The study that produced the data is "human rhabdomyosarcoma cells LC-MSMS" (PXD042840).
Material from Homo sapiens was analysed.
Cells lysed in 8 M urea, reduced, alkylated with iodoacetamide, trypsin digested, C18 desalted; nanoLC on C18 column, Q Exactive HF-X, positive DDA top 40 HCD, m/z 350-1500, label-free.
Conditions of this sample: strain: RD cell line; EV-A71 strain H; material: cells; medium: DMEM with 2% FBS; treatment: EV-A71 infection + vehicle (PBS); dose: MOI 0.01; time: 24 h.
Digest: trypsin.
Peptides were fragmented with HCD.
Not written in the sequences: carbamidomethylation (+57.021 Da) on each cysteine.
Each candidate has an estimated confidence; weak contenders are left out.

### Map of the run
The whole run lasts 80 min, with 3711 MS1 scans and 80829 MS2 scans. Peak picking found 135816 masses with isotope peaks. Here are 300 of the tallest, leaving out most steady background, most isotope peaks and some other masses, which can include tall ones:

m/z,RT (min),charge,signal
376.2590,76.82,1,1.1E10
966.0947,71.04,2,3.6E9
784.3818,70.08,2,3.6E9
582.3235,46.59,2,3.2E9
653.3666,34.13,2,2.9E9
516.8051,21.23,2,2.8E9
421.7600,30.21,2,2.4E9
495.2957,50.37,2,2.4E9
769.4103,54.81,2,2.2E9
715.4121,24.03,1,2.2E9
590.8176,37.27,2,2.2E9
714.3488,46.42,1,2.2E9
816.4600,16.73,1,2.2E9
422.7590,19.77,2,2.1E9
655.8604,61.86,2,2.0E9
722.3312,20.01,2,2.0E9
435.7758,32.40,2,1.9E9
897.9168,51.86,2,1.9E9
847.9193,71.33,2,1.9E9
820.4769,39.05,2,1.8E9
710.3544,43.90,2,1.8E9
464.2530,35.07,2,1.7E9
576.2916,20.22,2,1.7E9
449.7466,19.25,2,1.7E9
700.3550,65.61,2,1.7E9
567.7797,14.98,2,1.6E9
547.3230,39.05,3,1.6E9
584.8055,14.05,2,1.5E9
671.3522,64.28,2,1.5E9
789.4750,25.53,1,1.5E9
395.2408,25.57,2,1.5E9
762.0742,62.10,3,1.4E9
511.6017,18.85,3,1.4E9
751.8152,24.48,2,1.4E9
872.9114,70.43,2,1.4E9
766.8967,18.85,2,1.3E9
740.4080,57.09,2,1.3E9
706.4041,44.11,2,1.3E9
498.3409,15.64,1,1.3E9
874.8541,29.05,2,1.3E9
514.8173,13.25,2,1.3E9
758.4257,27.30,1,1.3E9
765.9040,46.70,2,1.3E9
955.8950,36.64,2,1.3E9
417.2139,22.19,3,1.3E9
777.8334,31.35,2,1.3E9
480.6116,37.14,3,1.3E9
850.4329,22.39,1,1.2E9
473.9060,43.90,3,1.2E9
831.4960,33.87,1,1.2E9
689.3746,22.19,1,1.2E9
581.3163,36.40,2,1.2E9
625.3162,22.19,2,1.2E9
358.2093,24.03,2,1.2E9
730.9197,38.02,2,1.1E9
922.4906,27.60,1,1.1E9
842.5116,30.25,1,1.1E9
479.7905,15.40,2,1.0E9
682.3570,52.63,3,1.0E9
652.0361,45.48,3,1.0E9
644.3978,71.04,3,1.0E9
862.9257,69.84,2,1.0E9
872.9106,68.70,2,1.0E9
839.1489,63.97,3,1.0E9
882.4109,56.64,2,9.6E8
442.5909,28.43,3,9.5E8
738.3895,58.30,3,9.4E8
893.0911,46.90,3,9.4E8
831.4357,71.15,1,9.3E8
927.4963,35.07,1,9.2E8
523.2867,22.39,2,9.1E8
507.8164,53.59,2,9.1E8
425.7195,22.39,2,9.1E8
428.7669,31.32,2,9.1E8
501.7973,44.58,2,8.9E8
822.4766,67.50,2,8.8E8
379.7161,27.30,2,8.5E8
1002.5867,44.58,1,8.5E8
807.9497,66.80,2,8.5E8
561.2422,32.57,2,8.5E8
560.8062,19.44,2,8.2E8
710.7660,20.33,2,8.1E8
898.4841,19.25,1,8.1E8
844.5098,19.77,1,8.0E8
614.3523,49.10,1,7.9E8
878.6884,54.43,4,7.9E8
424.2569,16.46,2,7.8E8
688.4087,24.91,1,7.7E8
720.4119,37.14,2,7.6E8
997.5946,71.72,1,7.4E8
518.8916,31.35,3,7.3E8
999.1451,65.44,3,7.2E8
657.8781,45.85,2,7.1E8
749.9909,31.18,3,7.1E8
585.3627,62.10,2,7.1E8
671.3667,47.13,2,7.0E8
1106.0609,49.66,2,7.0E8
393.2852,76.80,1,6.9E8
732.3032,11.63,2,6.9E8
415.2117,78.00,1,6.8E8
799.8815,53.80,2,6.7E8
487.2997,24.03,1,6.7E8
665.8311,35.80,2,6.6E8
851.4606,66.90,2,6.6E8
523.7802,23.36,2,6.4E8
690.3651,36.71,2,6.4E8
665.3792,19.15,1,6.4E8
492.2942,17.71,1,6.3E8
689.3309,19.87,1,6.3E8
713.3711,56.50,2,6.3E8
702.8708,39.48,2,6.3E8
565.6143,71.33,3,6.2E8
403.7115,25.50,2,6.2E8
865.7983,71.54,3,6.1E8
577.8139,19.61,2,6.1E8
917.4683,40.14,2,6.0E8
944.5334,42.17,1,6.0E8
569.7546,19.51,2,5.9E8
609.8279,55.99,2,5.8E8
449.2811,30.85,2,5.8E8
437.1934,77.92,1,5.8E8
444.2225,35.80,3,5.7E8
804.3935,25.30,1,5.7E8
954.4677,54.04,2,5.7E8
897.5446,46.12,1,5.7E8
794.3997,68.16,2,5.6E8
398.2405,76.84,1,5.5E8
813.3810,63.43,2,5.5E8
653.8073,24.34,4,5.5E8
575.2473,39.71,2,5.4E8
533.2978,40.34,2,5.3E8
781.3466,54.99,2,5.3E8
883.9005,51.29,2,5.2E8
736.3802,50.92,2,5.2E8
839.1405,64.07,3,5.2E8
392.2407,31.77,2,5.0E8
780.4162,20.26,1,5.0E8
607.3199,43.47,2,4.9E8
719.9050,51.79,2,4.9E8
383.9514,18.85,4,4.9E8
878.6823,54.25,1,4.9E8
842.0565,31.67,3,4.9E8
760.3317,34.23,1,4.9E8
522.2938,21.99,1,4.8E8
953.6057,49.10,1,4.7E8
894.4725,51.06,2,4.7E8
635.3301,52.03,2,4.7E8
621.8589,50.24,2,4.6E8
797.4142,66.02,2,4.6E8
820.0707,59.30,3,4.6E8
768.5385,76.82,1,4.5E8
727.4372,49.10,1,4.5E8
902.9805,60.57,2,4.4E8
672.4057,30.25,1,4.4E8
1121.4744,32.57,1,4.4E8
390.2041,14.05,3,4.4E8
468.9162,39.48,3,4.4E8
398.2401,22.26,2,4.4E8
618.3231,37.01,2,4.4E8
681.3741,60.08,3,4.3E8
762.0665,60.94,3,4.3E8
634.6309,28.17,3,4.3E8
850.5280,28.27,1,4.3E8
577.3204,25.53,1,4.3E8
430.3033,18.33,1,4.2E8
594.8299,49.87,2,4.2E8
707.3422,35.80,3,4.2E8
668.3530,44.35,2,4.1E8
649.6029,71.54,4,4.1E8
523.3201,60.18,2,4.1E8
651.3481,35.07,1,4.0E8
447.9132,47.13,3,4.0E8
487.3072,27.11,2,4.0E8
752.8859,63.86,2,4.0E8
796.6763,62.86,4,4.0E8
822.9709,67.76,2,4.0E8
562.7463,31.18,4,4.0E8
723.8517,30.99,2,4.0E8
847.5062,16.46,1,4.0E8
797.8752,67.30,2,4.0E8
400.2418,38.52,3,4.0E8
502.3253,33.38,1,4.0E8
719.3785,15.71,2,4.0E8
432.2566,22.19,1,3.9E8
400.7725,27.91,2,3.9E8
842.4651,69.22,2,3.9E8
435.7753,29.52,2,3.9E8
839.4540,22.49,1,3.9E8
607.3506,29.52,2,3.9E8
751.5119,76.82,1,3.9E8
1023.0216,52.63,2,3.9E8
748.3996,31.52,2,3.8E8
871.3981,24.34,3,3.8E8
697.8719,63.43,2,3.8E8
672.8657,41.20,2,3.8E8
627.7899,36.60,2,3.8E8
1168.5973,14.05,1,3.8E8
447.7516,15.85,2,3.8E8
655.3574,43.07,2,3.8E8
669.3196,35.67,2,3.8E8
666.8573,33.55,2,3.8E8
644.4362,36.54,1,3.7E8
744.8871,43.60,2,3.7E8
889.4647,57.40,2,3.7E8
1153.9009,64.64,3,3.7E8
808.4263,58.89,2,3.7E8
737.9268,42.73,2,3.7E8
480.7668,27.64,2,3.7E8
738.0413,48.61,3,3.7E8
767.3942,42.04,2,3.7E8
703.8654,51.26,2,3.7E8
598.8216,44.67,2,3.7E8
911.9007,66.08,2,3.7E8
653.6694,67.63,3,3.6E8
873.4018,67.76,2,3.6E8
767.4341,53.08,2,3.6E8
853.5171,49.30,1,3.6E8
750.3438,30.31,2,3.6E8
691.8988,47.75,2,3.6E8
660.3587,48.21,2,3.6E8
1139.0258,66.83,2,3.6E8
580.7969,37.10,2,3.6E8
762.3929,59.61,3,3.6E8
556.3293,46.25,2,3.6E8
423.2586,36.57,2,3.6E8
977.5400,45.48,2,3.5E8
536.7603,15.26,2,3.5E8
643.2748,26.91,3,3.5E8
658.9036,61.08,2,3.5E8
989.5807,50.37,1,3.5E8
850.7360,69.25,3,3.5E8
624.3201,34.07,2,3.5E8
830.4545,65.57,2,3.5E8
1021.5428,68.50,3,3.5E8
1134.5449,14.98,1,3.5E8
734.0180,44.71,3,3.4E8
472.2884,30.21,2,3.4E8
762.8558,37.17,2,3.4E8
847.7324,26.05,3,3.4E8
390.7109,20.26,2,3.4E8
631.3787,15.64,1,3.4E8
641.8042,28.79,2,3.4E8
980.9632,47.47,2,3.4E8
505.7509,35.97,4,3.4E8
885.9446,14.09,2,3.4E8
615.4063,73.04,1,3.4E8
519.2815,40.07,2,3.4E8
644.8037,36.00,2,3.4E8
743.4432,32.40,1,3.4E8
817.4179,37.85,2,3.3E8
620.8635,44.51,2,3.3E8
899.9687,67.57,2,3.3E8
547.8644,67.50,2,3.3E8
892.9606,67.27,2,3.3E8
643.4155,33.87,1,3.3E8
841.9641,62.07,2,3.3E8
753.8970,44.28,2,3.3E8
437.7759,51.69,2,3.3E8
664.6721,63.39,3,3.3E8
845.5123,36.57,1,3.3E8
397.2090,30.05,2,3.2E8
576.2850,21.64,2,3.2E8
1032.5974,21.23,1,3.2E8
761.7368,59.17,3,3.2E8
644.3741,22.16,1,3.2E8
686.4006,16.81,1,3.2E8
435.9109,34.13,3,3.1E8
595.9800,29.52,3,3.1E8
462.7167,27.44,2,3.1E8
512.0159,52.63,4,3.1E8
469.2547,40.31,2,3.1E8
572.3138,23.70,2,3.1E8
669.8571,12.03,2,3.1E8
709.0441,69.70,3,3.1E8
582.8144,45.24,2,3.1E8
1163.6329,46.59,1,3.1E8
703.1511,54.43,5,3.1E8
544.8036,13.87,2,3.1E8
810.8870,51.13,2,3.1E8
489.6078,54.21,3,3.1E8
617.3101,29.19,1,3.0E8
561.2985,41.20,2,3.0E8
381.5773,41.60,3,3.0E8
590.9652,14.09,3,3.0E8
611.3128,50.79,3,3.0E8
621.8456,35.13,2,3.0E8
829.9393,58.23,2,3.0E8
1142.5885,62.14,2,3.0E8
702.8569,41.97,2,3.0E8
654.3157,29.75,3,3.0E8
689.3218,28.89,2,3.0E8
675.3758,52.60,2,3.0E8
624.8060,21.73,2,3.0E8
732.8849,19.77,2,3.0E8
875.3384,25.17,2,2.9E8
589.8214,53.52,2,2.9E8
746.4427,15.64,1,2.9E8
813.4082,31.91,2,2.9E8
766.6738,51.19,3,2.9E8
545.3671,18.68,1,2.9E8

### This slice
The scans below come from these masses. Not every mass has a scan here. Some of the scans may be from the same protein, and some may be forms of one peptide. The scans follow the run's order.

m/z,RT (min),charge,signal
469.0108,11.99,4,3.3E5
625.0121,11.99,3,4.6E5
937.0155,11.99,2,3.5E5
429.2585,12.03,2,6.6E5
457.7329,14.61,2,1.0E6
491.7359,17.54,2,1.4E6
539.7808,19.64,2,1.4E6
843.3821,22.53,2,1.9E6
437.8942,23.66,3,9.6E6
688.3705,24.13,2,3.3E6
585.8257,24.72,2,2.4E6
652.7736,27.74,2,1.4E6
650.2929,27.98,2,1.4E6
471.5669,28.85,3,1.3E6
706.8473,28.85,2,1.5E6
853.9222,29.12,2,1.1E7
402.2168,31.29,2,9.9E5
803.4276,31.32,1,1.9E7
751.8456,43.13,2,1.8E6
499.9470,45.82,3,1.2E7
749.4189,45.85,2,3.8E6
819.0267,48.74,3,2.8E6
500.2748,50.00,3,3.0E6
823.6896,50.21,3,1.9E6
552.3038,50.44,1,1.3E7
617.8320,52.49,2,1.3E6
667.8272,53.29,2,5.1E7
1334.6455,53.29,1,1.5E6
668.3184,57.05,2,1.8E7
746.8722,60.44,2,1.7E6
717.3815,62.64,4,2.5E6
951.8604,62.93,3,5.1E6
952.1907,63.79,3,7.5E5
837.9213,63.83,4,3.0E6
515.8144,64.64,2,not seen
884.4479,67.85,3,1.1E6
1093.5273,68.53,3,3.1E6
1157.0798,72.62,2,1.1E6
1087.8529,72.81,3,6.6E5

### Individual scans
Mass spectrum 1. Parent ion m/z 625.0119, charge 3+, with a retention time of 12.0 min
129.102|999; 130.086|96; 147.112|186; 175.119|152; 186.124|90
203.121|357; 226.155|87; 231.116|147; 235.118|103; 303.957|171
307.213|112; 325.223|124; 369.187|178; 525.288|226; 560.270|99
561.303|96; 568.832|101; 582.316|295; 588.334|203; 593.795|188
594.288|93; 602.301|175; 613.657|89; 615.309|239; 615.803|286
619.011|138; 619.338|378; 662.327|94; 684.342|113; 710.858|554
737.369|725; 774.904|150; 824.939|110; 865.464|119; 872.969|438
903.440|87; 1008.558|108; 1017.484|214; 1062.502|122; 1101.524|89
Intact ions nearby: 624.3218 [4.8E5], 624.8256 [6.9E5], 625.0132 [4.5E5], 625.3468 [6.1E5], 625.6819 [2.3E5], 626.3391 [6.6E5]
Ion assignments: y1 at 175.119; y4 at 525.288; y6 at 737.369; y6^2+ at 369.187; y7 at 865.464; y10^2+ at 593.795; y11^2+ at 662.327; y12^2+ at 710.858; y13^2+ at 774.904; y15^2+ at 872.969; y15^3+ at 582.316; b2 at 226.155; b3 at 325.223; b9 at 1008.558; b10^2+ at 568.832; b3-H2O at 307.213; precursor-H2O^3+ at 619.011; precursor-NH3^3+ at 619.338; int PH at 235.118; int PHSSFK at 684.342
Suggested sequence: KPVKPHSSFKPDNHVR
Estimated confidence: 99%

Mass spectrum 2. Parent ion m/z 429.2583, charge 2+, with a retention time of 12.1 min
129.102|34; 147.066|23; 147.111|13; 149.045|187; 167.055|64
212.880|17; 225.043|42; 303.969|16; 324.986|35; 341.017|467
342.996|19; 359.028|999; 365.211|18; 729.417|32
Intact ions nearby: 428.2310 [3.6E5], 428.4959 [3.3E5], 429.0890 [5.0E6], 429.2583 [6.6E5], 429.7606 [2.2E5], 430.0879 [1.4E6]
Ion assignments: y1 at 147.111; y6 at 729.417; y6^2+ at 365.211; y1-H2O at 129.102
Suggested sequence: KPVKEEK
Estimated confidence: 90%

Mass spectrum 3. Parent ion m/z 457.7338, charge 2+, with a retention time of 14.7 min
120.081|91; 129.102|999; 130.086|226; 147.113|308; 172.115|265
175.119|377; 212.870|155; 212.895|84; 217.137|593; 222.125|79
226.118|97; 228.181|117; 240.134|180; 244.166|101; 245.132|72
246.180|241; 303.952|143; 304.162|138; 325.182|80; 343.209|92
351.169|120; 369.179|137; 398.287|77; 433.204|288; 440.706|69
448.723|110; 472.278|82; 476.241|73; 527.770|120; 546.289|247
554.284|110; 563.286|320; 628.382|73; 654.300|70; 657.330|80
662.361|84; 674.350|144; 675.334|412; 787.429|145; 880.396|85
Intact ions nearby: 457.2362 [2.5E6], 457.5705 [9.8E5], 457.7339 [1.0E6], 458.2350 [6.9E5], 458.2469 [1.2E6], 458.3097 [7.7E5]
Ion assignments: y1 at 175.119; y2 at 304.162; y3 at 433.204; y4 at 546.289; y5 at 675.334; b2 at 240.134; b3 at 369.179; y5-H2O at 657.330; b2-H2O at 222.125; b3-H2O at 351.169; precursor-H2O^2+ at 448.723
Suggested sequence: (pyro)-QKEIEER
Estimated confidence: 99%

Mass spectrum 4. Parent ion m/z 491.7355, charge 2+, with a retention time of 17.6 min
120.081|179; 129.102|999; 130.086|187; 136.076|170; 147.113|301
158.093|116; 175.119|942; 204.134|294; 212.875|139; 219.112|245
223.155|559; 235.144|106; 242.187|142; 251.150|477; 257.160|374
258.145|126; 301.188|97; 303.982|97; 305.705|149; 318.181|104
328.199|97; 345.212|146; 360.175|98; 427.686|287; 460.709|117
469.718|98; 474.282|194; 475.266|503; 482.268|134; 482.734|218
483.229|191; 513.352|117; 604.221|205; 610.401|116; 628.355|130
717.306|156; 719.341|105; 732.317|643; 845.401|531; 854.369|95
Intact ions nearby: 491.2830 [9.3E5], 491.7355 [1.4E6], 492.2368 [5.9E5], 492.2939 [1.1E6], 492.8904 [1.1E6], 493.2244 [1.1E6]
Ion assignments: y1 at 147.113; y6 at 732.317; y7 at 845.401; b2 at 251.150; y1-H2O at 129.102; y1-NH3 at 130.086; a2 at 223.155; precursor-H2O^2+ at 482.734; precursor-NH3^2+ at 483.229; imm F at 120.081
Suggested sequence: HLTGEFEK and a sodium ion in place of a proton (+21.982 Da), position not fixed by the fragments
Estimated confidence: 40%

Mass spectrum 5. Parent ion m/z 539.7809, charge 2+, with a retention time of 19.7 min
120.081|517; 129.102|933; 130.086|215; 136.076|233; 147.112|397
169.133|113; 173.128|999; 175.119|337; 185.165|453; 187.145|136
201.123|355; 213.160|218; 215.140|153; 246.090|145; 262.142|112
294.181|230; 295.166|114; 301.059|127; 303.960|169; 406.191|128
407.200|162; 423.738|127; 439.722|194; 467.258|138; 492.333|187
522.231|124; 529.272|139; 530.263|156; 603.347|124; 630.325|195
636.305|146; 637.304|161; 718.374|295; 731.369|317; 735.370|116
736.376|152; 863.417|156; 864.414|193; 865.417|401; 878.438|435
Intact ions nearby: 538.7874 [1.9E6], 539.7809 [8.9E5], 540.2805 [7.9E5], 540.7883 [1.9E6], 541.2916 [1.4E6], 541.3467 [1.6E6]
Ion assignments: y1 at 147.112; y5 at 529.272; y6 at 630.325; y7 at 731.369; y8 at 878.438; y8^2+ at 439.722; b2 at 201.123; y1-H2O at 129.102; y1-NH3 at 130.086; a2 at 173.128; imm F at 120.081
Suggested sequence: SLFTTHSSAK
Estimated confidence: 99%

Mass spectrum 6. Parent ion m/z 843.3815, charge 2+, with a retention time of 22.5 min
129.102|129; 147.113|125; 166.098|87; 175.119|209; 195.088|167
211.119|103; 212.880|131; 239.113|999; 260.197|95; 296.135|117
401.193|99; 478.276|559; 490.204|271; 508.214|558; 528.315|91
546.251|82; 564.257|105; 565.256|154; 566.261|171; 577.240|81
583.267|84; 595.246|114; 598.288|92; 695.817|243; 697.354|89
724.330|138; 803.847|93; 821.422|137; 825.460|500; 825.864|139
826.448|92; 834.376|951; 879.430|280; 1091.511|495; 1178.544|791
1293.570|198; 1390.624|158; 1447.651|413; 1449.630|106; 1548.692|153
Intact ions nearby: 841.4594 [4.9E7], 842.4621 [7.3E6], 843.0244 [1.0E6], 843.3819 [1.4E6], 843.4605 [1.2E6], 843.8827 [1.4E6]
Ion assignments: y1 at 175.119; y4 at 478.276; y8 at 879.430; y10 at 1091.511; y11 at 1178.544; y12 at 1293.570; y13 at 1390.624; y13^2+ at 695.817; y14 at 1447.651; y14^2+ at 724.330; y15 at 1548.692; b2 at 239.113; b3 at 296.135; b5 at 508.214; b6 at 595.246; b10^2+ at 490.204; b6-H2O at 577.240; a2 at 211.119; precursor-H2O^2+ at 834.376
Suggested sequence: HTGPN(deam)SPDTANDGFVR
Estimated confidence: 99%

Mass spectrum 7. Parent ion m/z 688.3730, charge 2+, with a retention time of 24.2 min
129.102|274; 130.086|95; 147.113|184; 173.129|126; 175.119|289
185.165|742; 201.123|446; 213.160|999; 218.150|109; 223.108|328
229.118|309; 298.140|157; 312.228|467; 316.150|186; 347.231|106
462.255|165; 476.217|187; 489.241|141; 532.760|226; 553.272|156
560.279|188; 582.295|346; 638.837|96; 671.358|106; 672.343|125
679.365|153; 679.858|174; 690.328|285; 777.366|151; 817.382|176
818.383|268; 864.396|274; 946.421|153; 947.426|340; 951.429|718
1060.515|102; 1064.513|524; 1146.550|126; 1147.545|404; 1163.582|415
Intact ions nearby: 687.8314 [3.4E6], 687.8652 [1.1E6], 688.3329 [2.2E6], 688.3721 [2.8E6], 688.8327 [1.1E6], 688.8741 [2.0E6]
Ion assignments: y1 at 175.119; y4 at 553.272; y5 at 690.328; y6 at 777.366; y7 at 864.396; y8 at 951.429; y8^2+ at 476.217; y9 at 1064.513; y9^2+ at 532.760; y10 at 1163.582; y10^2+ at 582.295; y11^2+ at 638.837; b2 at 213.160; b3 at 312.228; y10-NH3 at 1146.550; a2 at 185.165; precursor-H2O^2+ at 679.365; precursor-NH3^2+ at 679.858; int LS-CO at 173.129; int LS at 201.123
Suggested sequence: VIVLSSSHSYQR
Estimated confidence: 99%
Another precursor seems to contribute: VESLEQEAANER, charge 2, m/z 687.83; its peaks: b2 at 229.118; b3 at 316.150; y4 at 489.241; y5 at 560.279; y7 at 817.382; y8 at 946.421

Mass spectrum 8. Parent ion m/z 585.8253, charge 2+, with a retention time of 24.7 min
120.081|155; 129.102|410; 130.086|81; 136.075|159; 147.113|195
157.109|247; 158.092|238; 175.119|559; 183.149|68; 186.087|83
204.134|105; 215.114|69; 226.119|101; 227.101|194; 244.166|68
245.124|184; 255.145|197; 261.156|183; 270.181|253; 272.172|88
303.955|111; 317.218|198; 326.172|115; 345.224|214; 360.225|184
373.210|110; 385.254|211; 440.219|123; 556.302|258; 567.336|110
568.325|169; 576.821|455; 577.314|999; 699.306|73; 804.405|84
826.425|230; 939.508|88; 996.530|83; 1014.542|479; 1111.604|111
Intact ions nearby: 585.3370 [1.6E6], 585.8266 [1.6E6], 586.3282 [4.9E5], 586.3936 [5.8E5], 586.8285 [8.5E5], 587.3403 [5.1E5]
Ion assignments: y1 at 175.119; y3 at 345.224; y7 at 804.405; y9 at 1014.542; b7 at 826.425; b8 at 939.508; b9 at 996.530; y1-H2O at 157.109; y1-NH3 at 158.092; y2-NH3 at 215.114; precursor-H2O^2+ at 576.821; precursor-NH3^2+ at 577.314
Suggested sequence: RPIVACELGR
Estimated confidence: 99%

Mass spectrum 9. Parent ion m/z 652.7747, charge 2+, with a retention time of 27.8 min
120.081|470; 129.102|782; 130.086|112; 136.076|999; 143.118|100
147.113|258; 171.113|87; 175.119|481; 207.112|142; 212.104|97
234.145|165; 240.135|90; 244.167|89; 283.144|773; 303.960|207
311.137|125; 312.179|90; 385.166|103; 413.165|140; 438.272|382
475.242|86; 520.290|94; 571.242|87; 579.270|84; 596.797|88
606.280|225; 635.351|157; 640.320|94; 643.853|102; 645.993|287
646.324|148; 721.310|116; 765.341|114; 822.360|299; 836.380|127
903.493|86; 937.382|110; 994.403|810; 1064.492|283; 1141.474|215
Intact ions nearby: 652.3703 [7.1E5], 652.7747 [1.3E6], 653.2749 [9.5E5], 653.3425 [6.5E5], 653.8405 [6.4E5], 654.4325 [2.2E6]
Ion assignments: y1 at 175.119; y2 at 312.179; y3 at 475.242; y4 at 606.280; y5 at 721.310; y6 at 822.360; y7 at 937.382; y8 at 994.403; y9 at 1141.474; y9^2+ at 571.242; b2 at 311.137; a2 at 283.144; imm F at 120.081; imm Y at 136.076
Suggested sequence: YFGDTDMYHR
Estimated confidence: 99%

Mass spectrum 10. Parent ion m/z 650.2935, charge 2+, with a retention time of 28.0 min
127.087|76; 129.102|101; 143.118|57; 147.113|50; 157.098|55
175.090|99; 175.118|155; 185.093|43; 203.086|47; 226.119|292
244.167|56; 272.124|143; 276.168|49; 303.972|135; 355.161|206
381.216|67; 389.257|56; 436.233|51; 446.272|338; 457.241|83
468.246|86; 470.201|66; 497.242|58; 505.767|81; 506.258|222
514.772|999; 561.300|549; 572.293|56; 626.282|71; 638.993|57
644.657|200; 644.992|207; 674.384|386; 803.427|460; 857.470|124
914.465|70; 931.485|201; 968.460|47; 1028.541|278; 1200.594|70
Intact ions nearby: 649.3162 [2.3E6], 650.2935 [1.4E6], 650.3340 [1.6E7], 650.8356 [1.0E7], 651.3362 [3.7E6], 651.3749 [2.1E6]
Ion assignments: y1 at 147.113; y3 at 470.201; y8 at 968.460; b2 at 203.086; y1-H2O at 129.102; a2 at 175.090
Suggested sequence: AMEGEVNVCYK
Estimated confidence: 90%

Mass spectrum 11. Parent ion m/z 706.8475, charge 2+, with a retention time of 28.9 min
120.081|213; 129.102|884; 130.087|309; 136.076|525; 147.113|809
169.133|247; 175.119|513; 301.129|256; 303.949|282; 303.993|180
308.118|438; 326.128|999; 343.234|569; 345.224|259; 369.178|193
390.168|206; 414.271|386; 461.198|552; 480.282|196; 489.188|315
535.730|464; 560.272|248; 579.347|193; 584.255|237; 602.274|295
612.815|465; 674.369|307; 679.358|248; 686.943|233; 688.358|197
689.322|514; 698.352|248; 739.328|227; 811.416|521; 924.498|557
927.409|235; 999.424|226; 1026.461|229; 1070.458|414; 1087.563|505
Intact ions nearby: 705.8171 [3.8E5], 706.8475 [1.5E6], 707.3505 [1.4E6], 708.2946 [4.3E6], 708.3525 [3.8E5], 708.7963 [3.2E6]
Ion assignments: y1 at 147.113; y3 at 343.234; y4 at 414.271; y7 at 811.416; y8 at 924.498; y9 at 1087.563; y10^2+ at 612.815; b3 at 326.128; b4 at 489.188; b5 at 602.274; b6 at 739.328; b8 at 999.424; b9 at 1070.458; b9^2+ at 535.730; b10^2+ at 584.255; y1-H2O at 129.102; y1-NH3 at 130.087; b3-H2O at 308.118; a4 at 461.198; int HY at 301.129; imm Y at 136.076
Suggested sequence: GMHYLHMEAPVK
Estimated confidence: 99%

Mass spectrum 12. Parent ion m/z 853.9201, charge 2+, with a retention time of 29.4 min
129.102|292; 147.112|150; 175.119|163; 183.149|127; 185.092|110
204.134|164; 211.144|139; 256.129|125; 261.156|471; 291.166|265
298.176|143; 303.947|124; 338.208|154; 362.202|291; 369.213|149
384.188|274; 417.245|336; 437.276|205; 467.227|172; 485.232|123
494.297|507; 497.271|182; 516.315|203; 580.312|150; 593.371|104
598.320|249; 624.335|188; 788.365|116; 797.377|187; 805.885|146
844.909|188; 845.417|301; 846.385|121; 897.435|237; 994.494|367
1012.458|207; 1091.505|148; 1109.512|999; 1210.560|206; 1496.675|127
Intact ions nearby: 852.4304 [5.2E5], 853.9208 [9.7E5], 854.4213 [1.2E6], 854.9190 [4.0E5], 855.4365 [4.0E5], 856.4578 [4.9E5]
Ion assignments: y1 at 147.112; y2 at 204.134; y3 at 291.166; y4 at 362.202; y6 at 624.335; y9 at 897.435; y10 at 1012.458; y11 at 1109.512; y12 at 1210.560; y15 at 1496.675; y16^2+ at 797.377; b2 at 211.144; b3 at 298.176; b4 at 369.213; b5 at 497.271; b6 at 598.320; y1-H2O at 129.102; y11-H2O at 1091.505; y16-H2O^2+ at 788.365; b6-H2O at 580.312; a2 at 183.149; precursor-H2O^2+ at 844.909; int PS at 185.092; int PSA at 256.129; int PSAQ at 384.188; int PSAQT at 485.232; precursor-H2O^2+ M+1 at 845.417
Suggested sequence: LPSAQTPN(deam)GTDYVASGK
Estimated confidence: 99%

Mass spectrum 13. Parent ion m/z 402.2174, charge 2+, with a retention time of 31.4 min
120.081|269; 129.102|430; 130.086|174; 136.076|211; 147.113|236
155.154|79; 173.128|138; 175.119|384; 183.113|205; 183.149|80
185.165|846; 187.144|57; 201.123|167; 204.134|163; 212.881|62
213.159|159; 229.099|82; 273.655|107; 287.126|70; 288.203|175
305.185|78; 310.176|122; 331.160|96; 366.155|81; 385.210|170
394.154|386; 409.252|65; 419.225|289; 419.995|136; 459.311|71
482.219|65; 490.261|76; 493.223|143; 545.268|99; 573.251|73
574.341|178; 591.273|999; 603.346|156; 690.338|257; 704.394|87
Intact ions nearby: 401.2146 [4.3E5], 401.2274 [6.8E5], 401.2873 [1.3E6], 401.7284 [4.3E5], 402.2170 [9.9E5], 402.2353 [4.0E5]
Ion assignments: y1 at 147.113; y2 at 204.134; y3 at 305.185; y5 at 419.225; y7 at 591.273; y8 at 690.338; b2 at 213.159; b4 at 385.210; y1-H2O at 129.102; y1-NH3 at 130.086; a2 at 185.165
Suggested sequence: LVGDGGTGK
Estimated confidence: 99%

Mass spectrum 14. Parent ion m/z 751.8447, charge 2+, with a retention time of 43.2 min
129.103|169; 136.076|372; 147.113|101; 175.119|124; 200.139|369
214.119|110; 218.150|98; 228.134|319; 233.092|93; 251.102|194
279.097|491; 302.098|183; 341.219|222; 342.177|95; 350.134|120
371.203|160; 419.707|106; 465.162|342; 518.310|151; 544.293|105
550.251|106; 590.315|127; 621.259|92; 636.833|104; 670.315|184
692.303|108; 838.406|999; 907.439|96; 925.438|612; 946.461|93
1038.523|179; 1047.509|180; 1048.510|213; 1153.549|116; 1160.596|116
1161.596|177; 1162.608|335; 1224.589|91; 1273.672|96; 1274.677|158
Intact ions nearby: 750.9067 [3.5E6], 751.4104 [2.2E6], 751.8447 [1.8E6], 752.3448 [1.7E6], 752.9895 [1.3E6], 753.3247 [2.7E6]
Ion assignments: y1 at 147.113; y2 at 218.150; y6 at 670.315; y8 at 838.406; y8^2+ at 419.707; y9 at 925.438; y10 at 1038.523; y11 at 1153.549; y12 at 1224.589; b2 at 279.097; b3 at 350.134; b4 at 465.162; y1-H2O at 129.103; y2-H2O at 200.139; a2 at 251.102; int DAD at 302.098; int PAGHEE at 621.259; imm Y at 136.076
Suggested sequence: YDADLSPAGHEEAK
Estimated confidence: 99%

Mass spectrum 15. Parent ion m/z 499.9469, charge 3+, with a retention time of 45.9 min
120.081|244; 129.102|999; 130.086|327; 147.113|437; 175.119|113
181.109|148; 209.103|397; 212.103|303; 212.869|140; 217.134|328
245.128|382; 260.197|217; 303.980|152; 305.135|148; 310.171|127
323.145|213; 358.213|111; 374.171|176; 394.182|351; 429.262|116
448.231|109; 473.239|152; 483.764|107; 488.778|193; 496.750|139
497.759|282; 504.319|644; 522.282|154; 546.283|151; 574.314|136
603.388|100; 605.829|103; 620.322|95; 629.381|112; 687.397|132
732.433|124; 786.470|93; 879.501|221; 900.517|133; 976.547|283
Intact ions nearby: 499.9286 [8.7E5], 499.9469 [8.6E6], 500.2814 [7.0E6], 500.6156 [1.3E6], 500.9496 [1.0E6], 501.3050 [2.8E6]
Ion assignments: y1 at 147.113; y2 at 260.197; y4 at 504.319; y5 at 603.388; y6 at 732.433; y7 at 879.501; y8 at 976.547; y8^2+ at 488.778; b2 at 209.103; b3 at 323.145; b4 at 394.182; b5 at 522.282; b6^2+ at 310.171; b8^2+ at 448.231; b9^2+ at 497.759; b10^2+ at 546.283; y1-H2O at 129.102; y1-NH3 at 130.086; b3-H2O at 305.135; a2 at 181.109; int PF-CO at 217.134; int PF at 245.128; int PFL at 358.213; int PFE at 374.171; int PFEV at 473.239; imm F at 120.081
Suggested sequence: HANAKPFEVPFLK
Estimated confidence: 99%

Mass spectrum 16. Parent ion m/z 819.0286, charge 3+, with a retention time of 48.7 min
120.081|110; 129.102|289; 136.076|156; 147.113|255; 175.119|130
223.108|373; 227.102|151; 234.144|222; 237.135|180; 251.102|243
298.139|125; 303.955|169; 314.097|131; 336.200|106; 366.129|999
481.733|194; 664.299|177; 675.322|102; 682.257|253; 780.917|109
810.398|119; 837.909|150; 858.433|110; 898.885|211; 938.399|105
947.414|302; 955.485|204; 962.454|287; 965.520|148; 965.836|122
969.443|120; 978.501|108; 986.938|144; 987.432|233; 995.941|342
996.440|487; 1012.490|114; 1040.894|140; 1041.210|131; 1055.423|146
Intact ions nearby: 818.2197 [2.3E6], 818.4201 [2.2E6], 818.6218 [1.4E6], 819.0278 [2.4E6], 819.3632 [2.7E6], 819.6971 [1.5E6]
Ion assignments: y1 at 147.113; y2 at 234.144; y7 at 858.433; y8 at 955.485; y15^2+ at 898.885; y16^2+ at 947.414; y17^2+ at 995.941; b2 at 251.102; b3 at 366.129; y1-H2O at 129.102; y16-H2O^2+ at 938.399; y17-H2O^2+ at 986.938; y17-NH3^2+ at 987.432; a2 at 223.108; int EP at 227.102; imm F at 120.081; imm Y at 136.076; y17^2+ M+1 at 996.440
Suggested sequence: SYDVPPPPMEPDHPFYSNISK, carrying a calcium ion in place of two protons (+37.947 Da) at an undetermined site
Estimated confidence: 40%

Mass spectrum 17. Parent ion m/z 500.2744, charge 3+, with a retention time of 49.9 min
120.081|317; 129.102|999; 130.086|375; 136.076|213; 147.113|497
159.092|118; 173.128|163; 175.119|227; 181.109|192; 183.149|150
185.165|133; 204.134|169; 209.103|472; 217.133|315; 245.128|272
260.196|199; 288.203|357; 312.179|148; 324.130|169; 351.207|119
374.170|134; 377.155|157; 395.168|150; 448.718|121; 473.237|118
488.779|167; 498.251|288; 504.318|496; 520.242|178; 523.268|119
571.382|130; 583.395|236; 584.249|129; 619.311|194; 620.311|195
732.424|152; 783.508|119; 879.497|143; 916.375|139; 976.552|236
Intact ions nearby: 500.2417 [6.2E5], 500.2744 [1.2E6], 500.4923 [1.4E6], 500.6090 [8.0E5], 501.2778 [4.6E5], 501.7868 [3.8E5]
Relative to scan 15, the neutral mass is about 0.98 Da heavier. Recurring here: that scan's b2, y1, y2, y4, y6, y7, y8 and y8^2+. Shifted by that mass, divided by the ion's charge: that scan's b3 to 324.130, b4 to 395.168, b8^2+ to 448.718, b9^2+ to 498.251.
Ion assignments: y1 at 147.113; y2 at 260.196; y3^2+ at 204.134; y4 at 504.318; y6 at 732.424; y7 at 879.497; y8 at 976.552; y8^2+ at 488.779; b2 at 209.103; b3 at 324.130; b4 at 395.168; b6 at 620.311; b8^2+ at 448.718; b9^2+ at 498.251; y1-H2O at 129.102; y1-NH3 at 130.086; b4-H2O at 377.155; a2 at 181.109; int PF-CO at 217.133; int PF at 245.128; int PFE at 374.170; int PFEV at 473.237; imm F at 120.081
Suggested sequence: HAN(deam)AKPFEVPFLK
Estimated confidence: 99%

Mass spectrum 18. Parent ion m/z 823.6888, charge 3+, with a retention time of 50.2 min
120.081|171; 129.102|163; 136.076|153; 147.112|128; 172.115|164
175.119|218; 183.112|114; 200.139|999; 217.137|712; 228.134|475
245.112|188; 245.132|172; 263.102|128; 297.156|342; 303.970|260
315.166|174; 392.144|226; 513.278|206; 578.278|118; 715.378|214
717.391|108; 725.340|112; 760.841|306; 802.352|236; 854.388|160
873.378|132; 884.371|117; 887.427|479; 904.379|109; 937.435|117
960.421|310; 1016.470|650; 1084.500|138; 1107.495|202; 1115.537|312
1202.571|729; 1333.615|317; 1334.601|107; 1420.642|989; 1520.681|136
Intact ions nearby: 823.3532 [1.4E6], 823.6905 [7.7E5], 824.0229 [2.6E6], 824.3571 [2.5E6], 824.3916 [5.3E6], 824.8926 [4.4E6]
Ion assignments: y1 at 175.119; y4 at 578.278; y5 at 725.340; y6 at 854.388; y11 at 1520.681; y11^2+ at 760.841; b2 at 245.132; a2 at 217.137; imm F at 120.081; imm Y at 136.076
Suggested sequence: MIMDTAGNDPYCFVEFHEHR
Estimated confidence: 90%

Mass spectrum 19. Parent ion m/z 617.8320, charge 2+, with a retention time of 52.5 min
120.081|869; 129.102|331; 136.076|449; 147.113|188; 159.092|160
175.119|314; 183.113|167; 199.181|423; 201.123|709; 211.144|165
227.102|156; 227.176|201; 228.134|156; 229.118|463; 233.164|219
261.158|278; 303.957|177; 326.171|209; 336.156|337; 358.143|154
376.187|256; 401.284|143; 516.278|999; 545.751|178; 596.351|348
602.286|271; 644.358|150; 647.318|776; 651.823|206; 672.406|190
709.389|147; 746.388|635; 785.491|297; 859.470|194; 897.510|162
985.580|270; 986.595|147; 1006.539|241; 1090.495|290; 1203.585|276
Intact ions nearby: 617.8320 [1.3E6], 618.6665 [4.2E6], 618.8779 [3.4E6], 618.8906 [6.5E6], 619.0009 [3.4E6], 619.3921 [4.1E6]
Ion assignments: y1 at 147.113; y3 at 261.158; y6 at 516.278; y7 at 647.318; y8 at 746.388; y9 at 859.470; y10 at 1006.539; b2 at 229.118; b3 at 376.187; y1-H2O at 129.102; a2 at 201.123; imm F at 120.081
Suggested sequence: EVFLVMPTGGGK
Estimated confidence: 99%

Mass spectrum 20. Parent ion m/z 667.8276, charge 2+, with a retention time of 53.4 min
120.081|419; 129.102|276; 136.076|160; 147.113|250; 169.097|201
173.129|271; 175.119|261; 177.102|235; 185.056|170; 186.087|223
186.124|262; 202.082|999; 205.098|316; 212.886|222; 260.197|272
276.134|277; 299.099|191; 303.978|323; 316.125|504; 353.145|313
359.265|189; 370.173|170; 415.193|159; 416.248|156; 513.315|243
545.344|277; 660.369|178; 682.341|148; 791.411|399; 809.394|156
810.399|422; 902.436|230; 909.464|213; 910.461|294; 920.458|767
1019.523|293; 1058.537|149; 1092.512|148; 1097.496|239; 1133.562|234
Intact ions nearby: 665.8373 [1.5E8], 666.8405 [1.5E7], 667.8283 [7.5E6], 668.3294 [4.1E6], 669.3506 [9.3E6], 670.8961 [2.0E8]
Ion assignments: y1 at 147.113; y2 at 260.197; y3 at 359.265; y4 at 545.344; y5 at 660.369; y6 at 791.411; y7 at 920.458; y8 at 1019.523; y9 at 1133.562; b2 at 202.082; b3 at 316.125; b4 at 415.193; y1-H2O at 129.102; y7-H2O at 902.436; b2-NH3 at 185.056; b3-NH3 at 299.099
Suggested sequence: SNNVEMDWVLK
Estimated confidence: 99%

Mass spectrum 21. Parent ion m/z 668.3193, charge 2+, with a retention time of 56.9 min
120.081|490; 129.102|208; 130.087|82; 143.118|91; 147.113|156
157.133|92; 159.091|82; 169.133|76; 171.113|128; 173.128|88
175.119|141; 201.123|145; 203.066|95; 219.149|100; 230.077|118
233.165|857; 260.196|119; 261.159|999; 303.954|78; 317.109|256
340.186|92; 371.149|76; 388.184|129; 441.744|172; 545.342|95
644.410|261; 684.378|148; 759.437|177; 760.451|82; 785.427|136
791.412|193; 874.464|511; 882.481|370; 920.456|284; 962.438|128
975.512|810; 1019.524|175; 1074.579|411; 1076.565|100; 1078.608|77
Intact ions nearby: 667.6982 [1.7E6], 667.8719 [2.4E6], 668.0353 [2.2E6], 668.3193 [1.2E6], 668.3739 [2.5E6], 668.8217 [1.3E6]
Relative to scan 20, the neutral mass is about 0.98 Da heavier. Shared peaks include that scan's y1, y2, y4, y6, y7 and y8. Moved by the same mass: scan 20's b2 to 203.066, b3 to 317.109.
Ion assignments: y1 at 147.113; y2 at 260.196; y4 at 545.342; y6 at 791.412; y7 at 920.456; y8 at 1019.524; b2 at 203.066; b3 at 317.109; y1-H2O at 129.102; y1-NH3 at 130.087; imm W at 159.091
Suggested sequence: SN(deam)NVEMDWVLK
Estimated confidence: 98%

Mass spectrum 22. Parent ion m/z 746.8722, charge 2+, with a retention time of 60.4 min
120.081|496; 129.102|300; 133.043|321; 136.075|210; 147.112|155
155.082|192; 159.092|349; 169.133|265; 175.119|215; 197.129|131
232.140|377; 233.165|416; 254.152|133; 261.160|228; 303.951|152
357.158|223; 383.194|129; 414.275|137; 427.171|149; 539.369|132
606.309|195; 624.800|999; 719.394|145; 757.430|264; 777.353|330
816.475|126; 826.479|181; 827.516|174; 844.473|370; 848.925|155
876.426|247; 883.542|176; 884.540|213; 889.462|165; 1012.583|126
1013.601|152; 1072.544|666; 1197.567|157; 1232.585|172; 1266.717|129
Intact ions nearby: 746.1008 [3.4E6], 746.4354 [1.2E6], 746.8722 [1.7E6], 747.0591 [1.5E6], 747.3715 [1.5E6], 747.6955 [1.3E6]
Ion assignments: y1 at 175.119; y2 at 232.140; y7 at 777.353; y8 at 876.426; y10 at 1072.544; y11 at 1232.585; b2 at 261.160; a2 at 233.165; int CPV at 357.158; imm F at 120.081; imm C(cam) at 133.043
Suggested sequence: FICPVVGLEMN(deam)GR
Estimated confidence: 98%

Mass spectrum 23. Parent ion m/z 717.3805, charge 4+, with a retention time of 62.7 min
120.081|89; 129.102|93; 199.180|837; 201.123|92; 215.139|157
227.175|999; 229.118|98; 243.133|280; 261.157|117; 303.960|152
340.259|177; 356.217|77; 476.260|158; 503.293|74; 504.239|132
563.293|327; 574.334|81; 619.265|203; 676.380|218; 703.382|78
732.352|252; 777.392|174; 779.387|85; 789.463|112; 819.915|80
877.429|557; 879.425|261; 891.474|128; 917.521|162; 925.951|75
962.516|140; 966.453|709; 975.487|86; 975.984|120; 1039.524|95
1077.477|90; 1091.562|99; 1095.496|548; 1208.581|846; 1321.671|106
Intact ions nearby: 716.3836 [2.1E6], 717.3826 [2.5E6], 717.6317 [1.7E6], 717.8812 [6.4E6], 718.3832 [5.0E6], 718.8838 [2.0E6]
Ion assignments: y4 at 476.260; y5 at 563.293; y6 at 676.380; y7 at 789.463; y8 at 917.521; b15^2+ at 819.915; b16^2+ at 877.429; b17^2+ at 925.951; b18^2+ at 975.487; b19^2+ at 1039.524; imm F at 120.081; b18^2+ M+1 at 975.984
Suggested sequence: LYVELHRGEELGGGQDPVQLLSGFPR
Estimated confidence: 90%

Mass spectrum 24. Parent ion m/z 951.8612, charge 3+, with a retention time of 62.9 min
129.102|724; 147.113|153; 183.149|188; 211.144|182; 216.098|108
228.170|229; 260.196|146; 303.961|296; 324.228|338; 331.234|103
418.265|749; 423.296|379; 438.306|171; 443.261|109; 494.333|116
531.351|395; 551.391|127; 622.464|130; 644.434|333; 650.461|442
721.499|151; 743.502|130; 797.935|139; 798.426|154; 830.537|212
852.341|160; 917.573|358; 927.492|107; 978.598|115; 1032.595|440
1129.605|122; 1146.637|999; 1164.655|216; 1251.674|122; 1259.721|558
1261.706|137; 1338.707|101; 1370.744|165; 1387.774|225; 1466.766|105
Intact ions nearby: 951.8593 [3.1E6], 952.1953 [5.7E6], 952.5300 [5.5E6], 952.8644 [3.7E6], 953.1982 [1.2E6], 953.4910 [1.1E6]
Ion assignments: y1 at 147.113; y2 at 260.196; y3 at 331.234; y4 at 418.265; y5 at 531.351; y6 at 644.434; y7 at 743.502; y8 at 830.537; y9 at 917.573; y10 at 1032.595; y11 at 1146.637; y12 at 1259.721; y13 at 1387.774; b2 at 228.170; b4 at 438.306; b5 at 551.391; b6 at 650.461; b7 at 721.499; b9 at 978.598; b11 at 1164.655; b13 at 1338.707; b14 at 1466.766; b15^2+ at 797.935; y1-H2O at 129.102; y11-NH3 at 1129.605; y13-NH3 at 1370.744; b2-NH3 at 211.144; a6 at 622.464; int SQ at 216.098; int PIL at 324.228; int VPIL at 423.296; int PILVA at 494.333
Suggested sequence: KVPILVAQEGESSQQLNDSSVIISALK
Estimated confidence: 99%

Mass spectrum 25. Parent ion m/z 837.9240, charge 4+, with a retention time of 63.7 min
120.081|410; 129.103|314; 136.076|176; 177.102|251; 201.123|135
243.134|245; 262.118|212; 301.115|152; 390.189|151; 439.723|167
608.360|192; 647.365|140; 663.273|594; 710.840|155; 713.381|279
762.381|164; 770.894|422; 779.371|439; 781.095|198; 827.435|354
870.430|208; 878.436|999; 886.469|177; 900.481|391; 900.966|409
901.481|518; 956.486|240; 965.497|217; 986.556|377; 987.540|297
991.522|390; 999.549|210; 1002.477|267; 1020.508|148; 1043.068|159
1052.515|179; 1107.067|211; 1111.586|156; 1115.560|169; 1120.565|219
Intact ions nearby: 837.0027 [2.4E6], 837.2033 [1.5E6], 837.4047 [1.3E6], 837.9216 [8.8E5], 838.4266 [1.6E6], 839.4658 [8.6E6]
Ion assignments: none
Suggested sequence: unassigned

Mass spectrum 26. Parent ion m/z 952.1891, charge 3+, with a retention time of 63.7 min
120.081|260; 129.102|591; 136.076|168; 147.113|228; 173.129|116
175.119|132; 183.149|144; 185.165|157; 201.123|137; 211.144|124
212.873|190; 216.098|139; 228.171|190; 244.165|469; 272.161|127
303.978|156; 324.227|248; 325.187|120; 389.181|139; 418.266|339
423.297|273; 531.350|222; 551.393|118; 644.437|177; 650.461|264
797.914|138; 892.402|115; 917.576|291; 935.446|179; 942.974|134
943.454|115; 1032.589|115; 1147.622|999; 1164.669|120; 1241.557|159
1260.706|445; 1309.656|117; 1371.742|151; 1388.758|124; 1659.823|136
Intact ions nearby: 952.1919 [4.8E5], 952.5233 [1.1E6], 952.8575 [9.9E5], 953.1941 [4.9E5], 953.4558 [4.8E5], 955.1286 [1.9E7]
Against scan 24, the neutral mass is about 0.98 Da heavier. Recurring here: that scan's b6, b11, y1, y4, y5, y6, y9 and y10. Moved by the same mass: that scan's y11 to 1147.622, y12 to 1260.706, y13 to 1388.758.
Ion assignments: y1 at 147.113; y4 at 418.266; y5 at 531.350; y6 at 644.437; y9 at 917.576; y10 at 1032.589; y11 at 1147.622; y12 at 1260.706; y13 at 1388.758; b2 at 228.171; b5 at 551.393; b6 at 650.461; b11 at 1164.669; y1-H2O at 129.102; y4-NH3^2+ at 201.123; y13-NH3 at 1371.742; b2-NH3 at 211.144; int SQ at 216.098; int ISA at 272.161; int PIL at 324.227; int VPIL at 423.297
Suggested sequence: KVPILVAQEGESSQQLN(deam)DSSVIISALK
Estimated confidence: 99%

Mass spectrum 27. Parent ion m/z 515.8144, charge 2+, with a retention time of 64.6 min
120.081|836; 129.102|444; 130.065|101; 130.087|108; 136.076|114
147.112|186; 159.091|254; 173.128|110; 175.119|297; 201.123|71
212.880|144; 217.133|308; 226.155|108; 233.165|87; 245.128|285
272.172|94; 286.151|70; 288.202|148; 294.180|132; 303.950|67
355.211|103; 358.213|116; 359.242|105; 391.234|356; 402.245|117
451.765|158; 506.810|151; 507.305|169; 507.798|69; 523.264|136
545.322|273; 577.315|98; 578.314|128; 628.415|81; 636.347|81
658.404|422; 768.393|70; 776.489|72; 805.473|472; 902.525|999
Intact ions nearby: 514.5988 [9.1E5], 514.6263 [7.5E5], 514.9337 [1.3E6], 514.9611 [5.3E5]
Ion assignments: y1 at 175.119; y3 at 359.242; y4 at 545.322; y5 at 658.404; y6 at 805.473; y7 at 902.525; y7^2+ at 451.765; b2 at 226.155; b3-H2O at 355.211; precursor-H2O^2+ at 506.810; precursor-NH3^2+ at 507.305; int PF-CO at 217.133; int PF at 245.128; int PFL at 358.213; imm F at 120.081; imm W at 159.091
Suggested sequence: KPFLWLAR
Estimated confidence: 99%

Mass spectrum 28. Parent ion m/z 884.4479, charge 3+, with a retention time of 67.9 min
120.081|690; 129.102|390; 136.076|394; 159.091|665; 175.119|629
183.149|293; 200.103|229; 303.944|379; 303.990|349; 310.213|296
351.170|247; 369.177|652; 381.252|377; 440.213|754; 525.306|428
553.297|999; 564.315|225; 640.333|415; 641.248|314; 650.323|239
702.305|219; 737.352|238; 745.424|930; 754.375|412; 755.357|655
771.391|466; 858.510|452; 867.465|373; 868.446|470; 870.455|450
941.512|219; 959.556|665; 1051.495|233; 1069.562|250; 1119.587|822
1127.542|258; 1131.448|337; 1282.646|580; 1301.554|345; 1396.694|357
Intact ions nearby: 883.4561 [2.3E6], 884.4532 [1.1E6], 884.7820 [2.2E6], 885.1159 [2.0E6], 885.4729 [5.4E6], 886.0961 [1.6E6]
Ion assignments: y1 at 175.119; y6 at 745.424; y7 at 858.510; y8 at 959.556; y9 at 1119.587; y10 at 1282.646; y11 at 1396.694; b7 at 771.391; b8 at 870.455; b9 at 941.512; b10 at 1069.562; b4-H2O at 440.213; b7-NH3 at 754.375; int AQ at 200.103; imm Y at 136.076; imm W at 159.091
Suggested sequence: VDKDAELVAQWNYCTLSQEILR
Estimated confidence: 99%

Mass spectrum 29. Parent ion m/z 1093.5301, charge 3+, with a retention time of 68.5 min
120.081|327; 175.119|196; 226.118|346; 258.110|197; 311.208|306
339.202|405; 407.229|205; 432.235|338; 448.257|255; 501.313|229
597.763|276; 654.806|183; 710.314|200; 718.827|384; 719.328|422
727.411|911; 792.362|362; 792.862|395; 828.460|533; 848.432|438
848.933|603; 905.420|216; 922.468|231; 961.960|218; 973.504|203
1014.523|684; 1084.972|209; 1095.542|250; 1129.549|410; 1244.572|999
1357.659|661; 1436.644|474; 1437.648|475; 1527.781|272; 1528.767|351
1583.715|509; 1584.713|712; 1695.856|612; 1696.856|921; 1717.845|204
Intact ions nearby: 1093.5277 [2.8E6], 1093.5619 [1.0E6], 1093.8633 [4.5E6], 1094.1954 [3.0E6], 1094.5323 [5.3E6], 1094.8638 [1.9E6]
Ion assignments: y1 at 175.119; y5 at 501.313; y7 at 727.411; y8 at 828.460; y10 at 1014.523; y11 at 1129.549; y12 at 1244.572; y13 at 1357.659; y17 at 1695.856; y17^2+ at 848.432; b3 at 432.235; b10^2+ at 597.763; b12 at 1436.644; b12^2+ at 718.827; b13 at 1583.715; b13^2+ at 792.362; b12-NH3^2+ at 710.314; int PAG at 226.118; int PAGL at 339.202; imm F at 120.081; b12^2+ M+1 at 719.328; b13^2+ M+1 at 792.862; y17^2+ M+1 at 848.933; b12 M+1 at 1437.648; b13 M+1 at 1584.713; y17 M+1 at 1696.856
Suggested sequence: QFRPPMGGYCIEFPAGLIDDGETPEAAALR
Estimated confidence: 90%

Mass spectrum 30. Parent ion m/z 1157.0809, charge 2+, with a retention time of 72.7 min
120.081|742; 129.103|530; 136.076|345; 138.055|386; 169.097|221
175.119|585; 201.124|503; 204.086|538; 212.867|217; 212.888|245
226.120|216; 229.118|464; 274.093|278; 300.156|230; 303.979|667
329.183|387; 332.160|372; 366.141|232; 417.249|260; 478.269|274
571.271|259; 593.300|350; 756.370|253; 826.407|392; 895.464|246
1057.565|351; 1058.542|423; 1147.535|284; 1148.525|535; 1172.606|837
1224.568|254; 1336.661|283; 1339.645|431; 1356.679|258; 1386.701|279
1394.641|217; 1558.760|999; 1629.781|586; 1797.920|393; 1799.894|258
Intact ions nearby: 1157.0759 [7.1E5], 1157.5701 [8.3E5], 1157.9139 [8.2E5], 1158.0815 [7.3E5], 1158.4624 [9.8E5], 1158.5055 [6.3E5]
Ion assignments: y1 at 175.119; y3 at 417.249; y7 at 895.464; y8 at 1058.542; y11 at 1386.701; y13 at 1558.760; y14 at 1629.781; y16 at 1799.894; b2 at 229.118; b6 at 571.271; a2 at 201.124; int TNL at 329.183; imm Y at 136.076
Suggested sequence: DIVDAGLAGDTNLYYMALIER
Estimated confidence: 99%

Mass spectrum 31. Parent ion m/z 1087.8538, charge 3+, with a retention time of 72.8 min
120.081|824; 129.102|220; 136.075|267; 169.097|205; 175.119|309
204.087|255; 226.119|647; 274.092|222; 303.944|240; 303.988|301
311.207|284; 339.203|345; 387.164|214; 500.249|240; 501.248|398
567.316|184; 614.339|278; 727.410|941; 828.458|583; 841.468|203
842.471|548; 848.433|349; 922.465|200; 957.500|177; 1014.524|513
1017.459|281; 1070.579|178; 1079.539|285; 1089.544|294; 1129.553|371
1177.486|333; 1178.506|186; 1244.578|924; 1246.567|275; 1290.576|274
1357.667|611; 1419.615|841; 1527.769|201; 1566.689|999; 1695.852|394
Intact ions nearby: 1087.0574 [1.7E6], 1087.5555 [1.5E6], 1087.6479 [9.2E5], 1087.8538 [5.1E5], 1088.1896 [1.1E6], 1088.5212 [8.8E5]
Compared with scan 29, the neutral mass is about 17.03 Da lighter. Recurring here: that scan's y7, y8, y10, y11, y12, y13, y17 and y17^2+. Shifted by that mass: scan 29's b12 to 1419.615, b13 to 1566.689.
Ion assignments: y1 at 175.119; y7 at 727.410; y8 at 828.458; y9 at 957.500; y10 at 1014.524; y11 at 1129.553; y12 at 1244.578; y13 at 1357.667; y15 at 1527.769; y17 at 1695.852; y17^2+ at 848.433; b9 at 1017.459; b10 at 1177.486; b11 at 1290.576; b12 at 1419.615; b13 at 1566.689; int PA at 169.097; int PAG at 226.119; int PAGL at 339.203; int PAGLID at 567.316; imm F at 120.081; imm Y at 136.075
Suggested sequence: (pyro)-QFRPPMGGYCIEFPAGLIDDGETPEAAALR
Estimated confidence: 90%

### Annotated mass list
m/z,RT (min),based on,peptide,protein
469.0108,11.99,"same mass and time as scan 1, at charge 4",KPVKPHSSFKPDNHVR,PRRC2C
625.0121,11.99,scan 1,KPVKPHSSFKPDNHVR,PRRC2C
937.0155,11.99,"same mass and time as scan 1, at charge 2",KPVKPHSSFKPDNHVR,PRRC2C
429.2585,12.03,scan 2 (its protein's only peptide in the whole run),KPVKEEK,CDK11A (or a close relative) (rests on one peptide)
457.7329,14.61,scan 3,(pyro)-QKEIEER,RBM17 (or a close relative)
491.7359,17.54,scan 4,"HLTGEFEK and a sodium ion in place of a proton (+21.982 Da), position not fixed by the fragments (only a guess)","RAN, if the peptide is right"
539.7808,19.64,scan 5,SLFTTHSSAK,RTF2
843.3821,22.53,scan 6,HTGPN(deam)SPDTANDGFVR,HNRNPH1 (or a close relative)
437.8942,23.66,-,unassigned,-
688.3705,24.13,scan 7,VIVLSSSHSYQR,PSMG2
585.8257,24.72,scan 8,RPIVACELGR,RTF2
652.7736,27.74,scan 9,YFGDTDMYHR,DNAJB12
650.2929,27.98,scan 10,AMEGEVNVCYK,THOC5
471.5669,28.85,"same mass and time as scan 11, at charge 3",GMHYLHMEAPVK,MAP3K20
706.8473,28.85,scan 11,GMHYLHMEAPVK,MAP3K20
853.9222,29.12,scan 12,LPSAQTPN(deam)GTDYVASGK,PRRC2C
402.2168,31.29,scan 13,LVGDGGTGK,RAN
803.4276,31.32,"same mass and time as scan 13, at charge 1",LVGDGGTGK,RAN
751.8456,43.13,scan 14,YDADLSPAGHEEAK,PGAM1 (or a close relative)
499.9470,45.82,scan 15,HANAKPFEVPFLK,NUDT5
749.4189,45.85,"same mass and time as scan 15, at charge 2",HANAKPFEVPFLK,NUDT5
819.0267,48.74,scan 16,SYDVPPPPMEPDHPFYSNISK + a calcium ion in place of two protons (+37.947 Da) (site open) (only a guess),"PGAM1 (or a close relative), if the peptide is right"
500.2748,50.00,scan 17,HAN(deam)AKPFEVPFLK,NUDT5
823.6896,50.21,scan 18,MIMDTAGNDPYCFVEFHEHR,TIA1
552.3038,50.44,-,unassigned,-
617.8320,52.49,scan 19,EVFLVMPTGGGK,RECQL
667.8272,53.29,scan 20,SNNVEMDWVLK,HNRNPH1
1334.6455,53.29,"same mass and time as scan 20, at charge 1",SNNVEMDWVLK,HNRNPH1
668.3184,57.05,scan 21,SN(deam)NVEMDWVLK,HNRNPH1
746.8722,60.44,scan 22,FICPVVGLEMN(deam)GR,RTF2
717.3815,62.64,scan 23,LYVELHRGEELGGGQDPVQLLSGFPR,UBXN1
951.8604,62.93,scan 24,KVPILVAQEGESSQQLNDSSVIISALK,PTGES2
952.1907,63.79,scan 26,KVPILVAQEGESSQQLN(deam)DSSVIISALK,PTGES2
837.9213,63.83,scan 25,unassigned,-
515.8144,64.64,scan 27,KPFLWLAR,RAN
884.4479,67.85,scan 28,VDKDAELVAQWNYCTLSQEILR,RTF2
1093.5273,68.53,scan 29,QFRPPMGGYCIEFPAGLIDDGETPEAAALR,NUDT5
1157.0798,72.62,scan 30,DIVDAGLAGDTNLYYMALIER,THOC5
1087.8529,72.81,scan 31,(pyro)-QFRPPMGGYCIEFPAGLIDDGETPEAAALR,NUDT5

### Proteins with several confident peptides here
- Scans 1 and 12: 2 peptides of Protein PRRC2C (PRRC2C, Q9Y520). These scans cover residues 1297-1312 and 1960-1976 of its 2896 residues.
- Scans 5, 8, 22 and 28: 4 peptides of Replication termination factor 2 (RTF2, Q9BY42). These scans cover residues 24-55, 119-131 and 280-289 of its 306 residues.
- Scans 6, 20 and 21: 2 peptides of Heterogeneous nuclear ribonucleoprotein H (HNRNPH1, P31943). These scans cover residues 88-114 of its 449 residues. 1 of the peptides could also come from a close relative.
- Scans 10 and 30: 2 peptides of THO complex subunit 5 (THOC5, Q13769). These scans cover residues 538-558 and 600-610 of its 683 residues.
- Scans 13 and 27: 2 peptides of GTP-binding nuclear protein Ran (RAN, P62826). These scans cover residues 15-23 and 159-166 of its 216 residues. Scan 4 may belong here too.
- Scans 15, 17, 29 and 31: 2 peptides of ADP-sugar pyrophosphatase (NUDT5, Q9UKK9). These scans cover residues 82-111 and 206-218 of its 219 residues.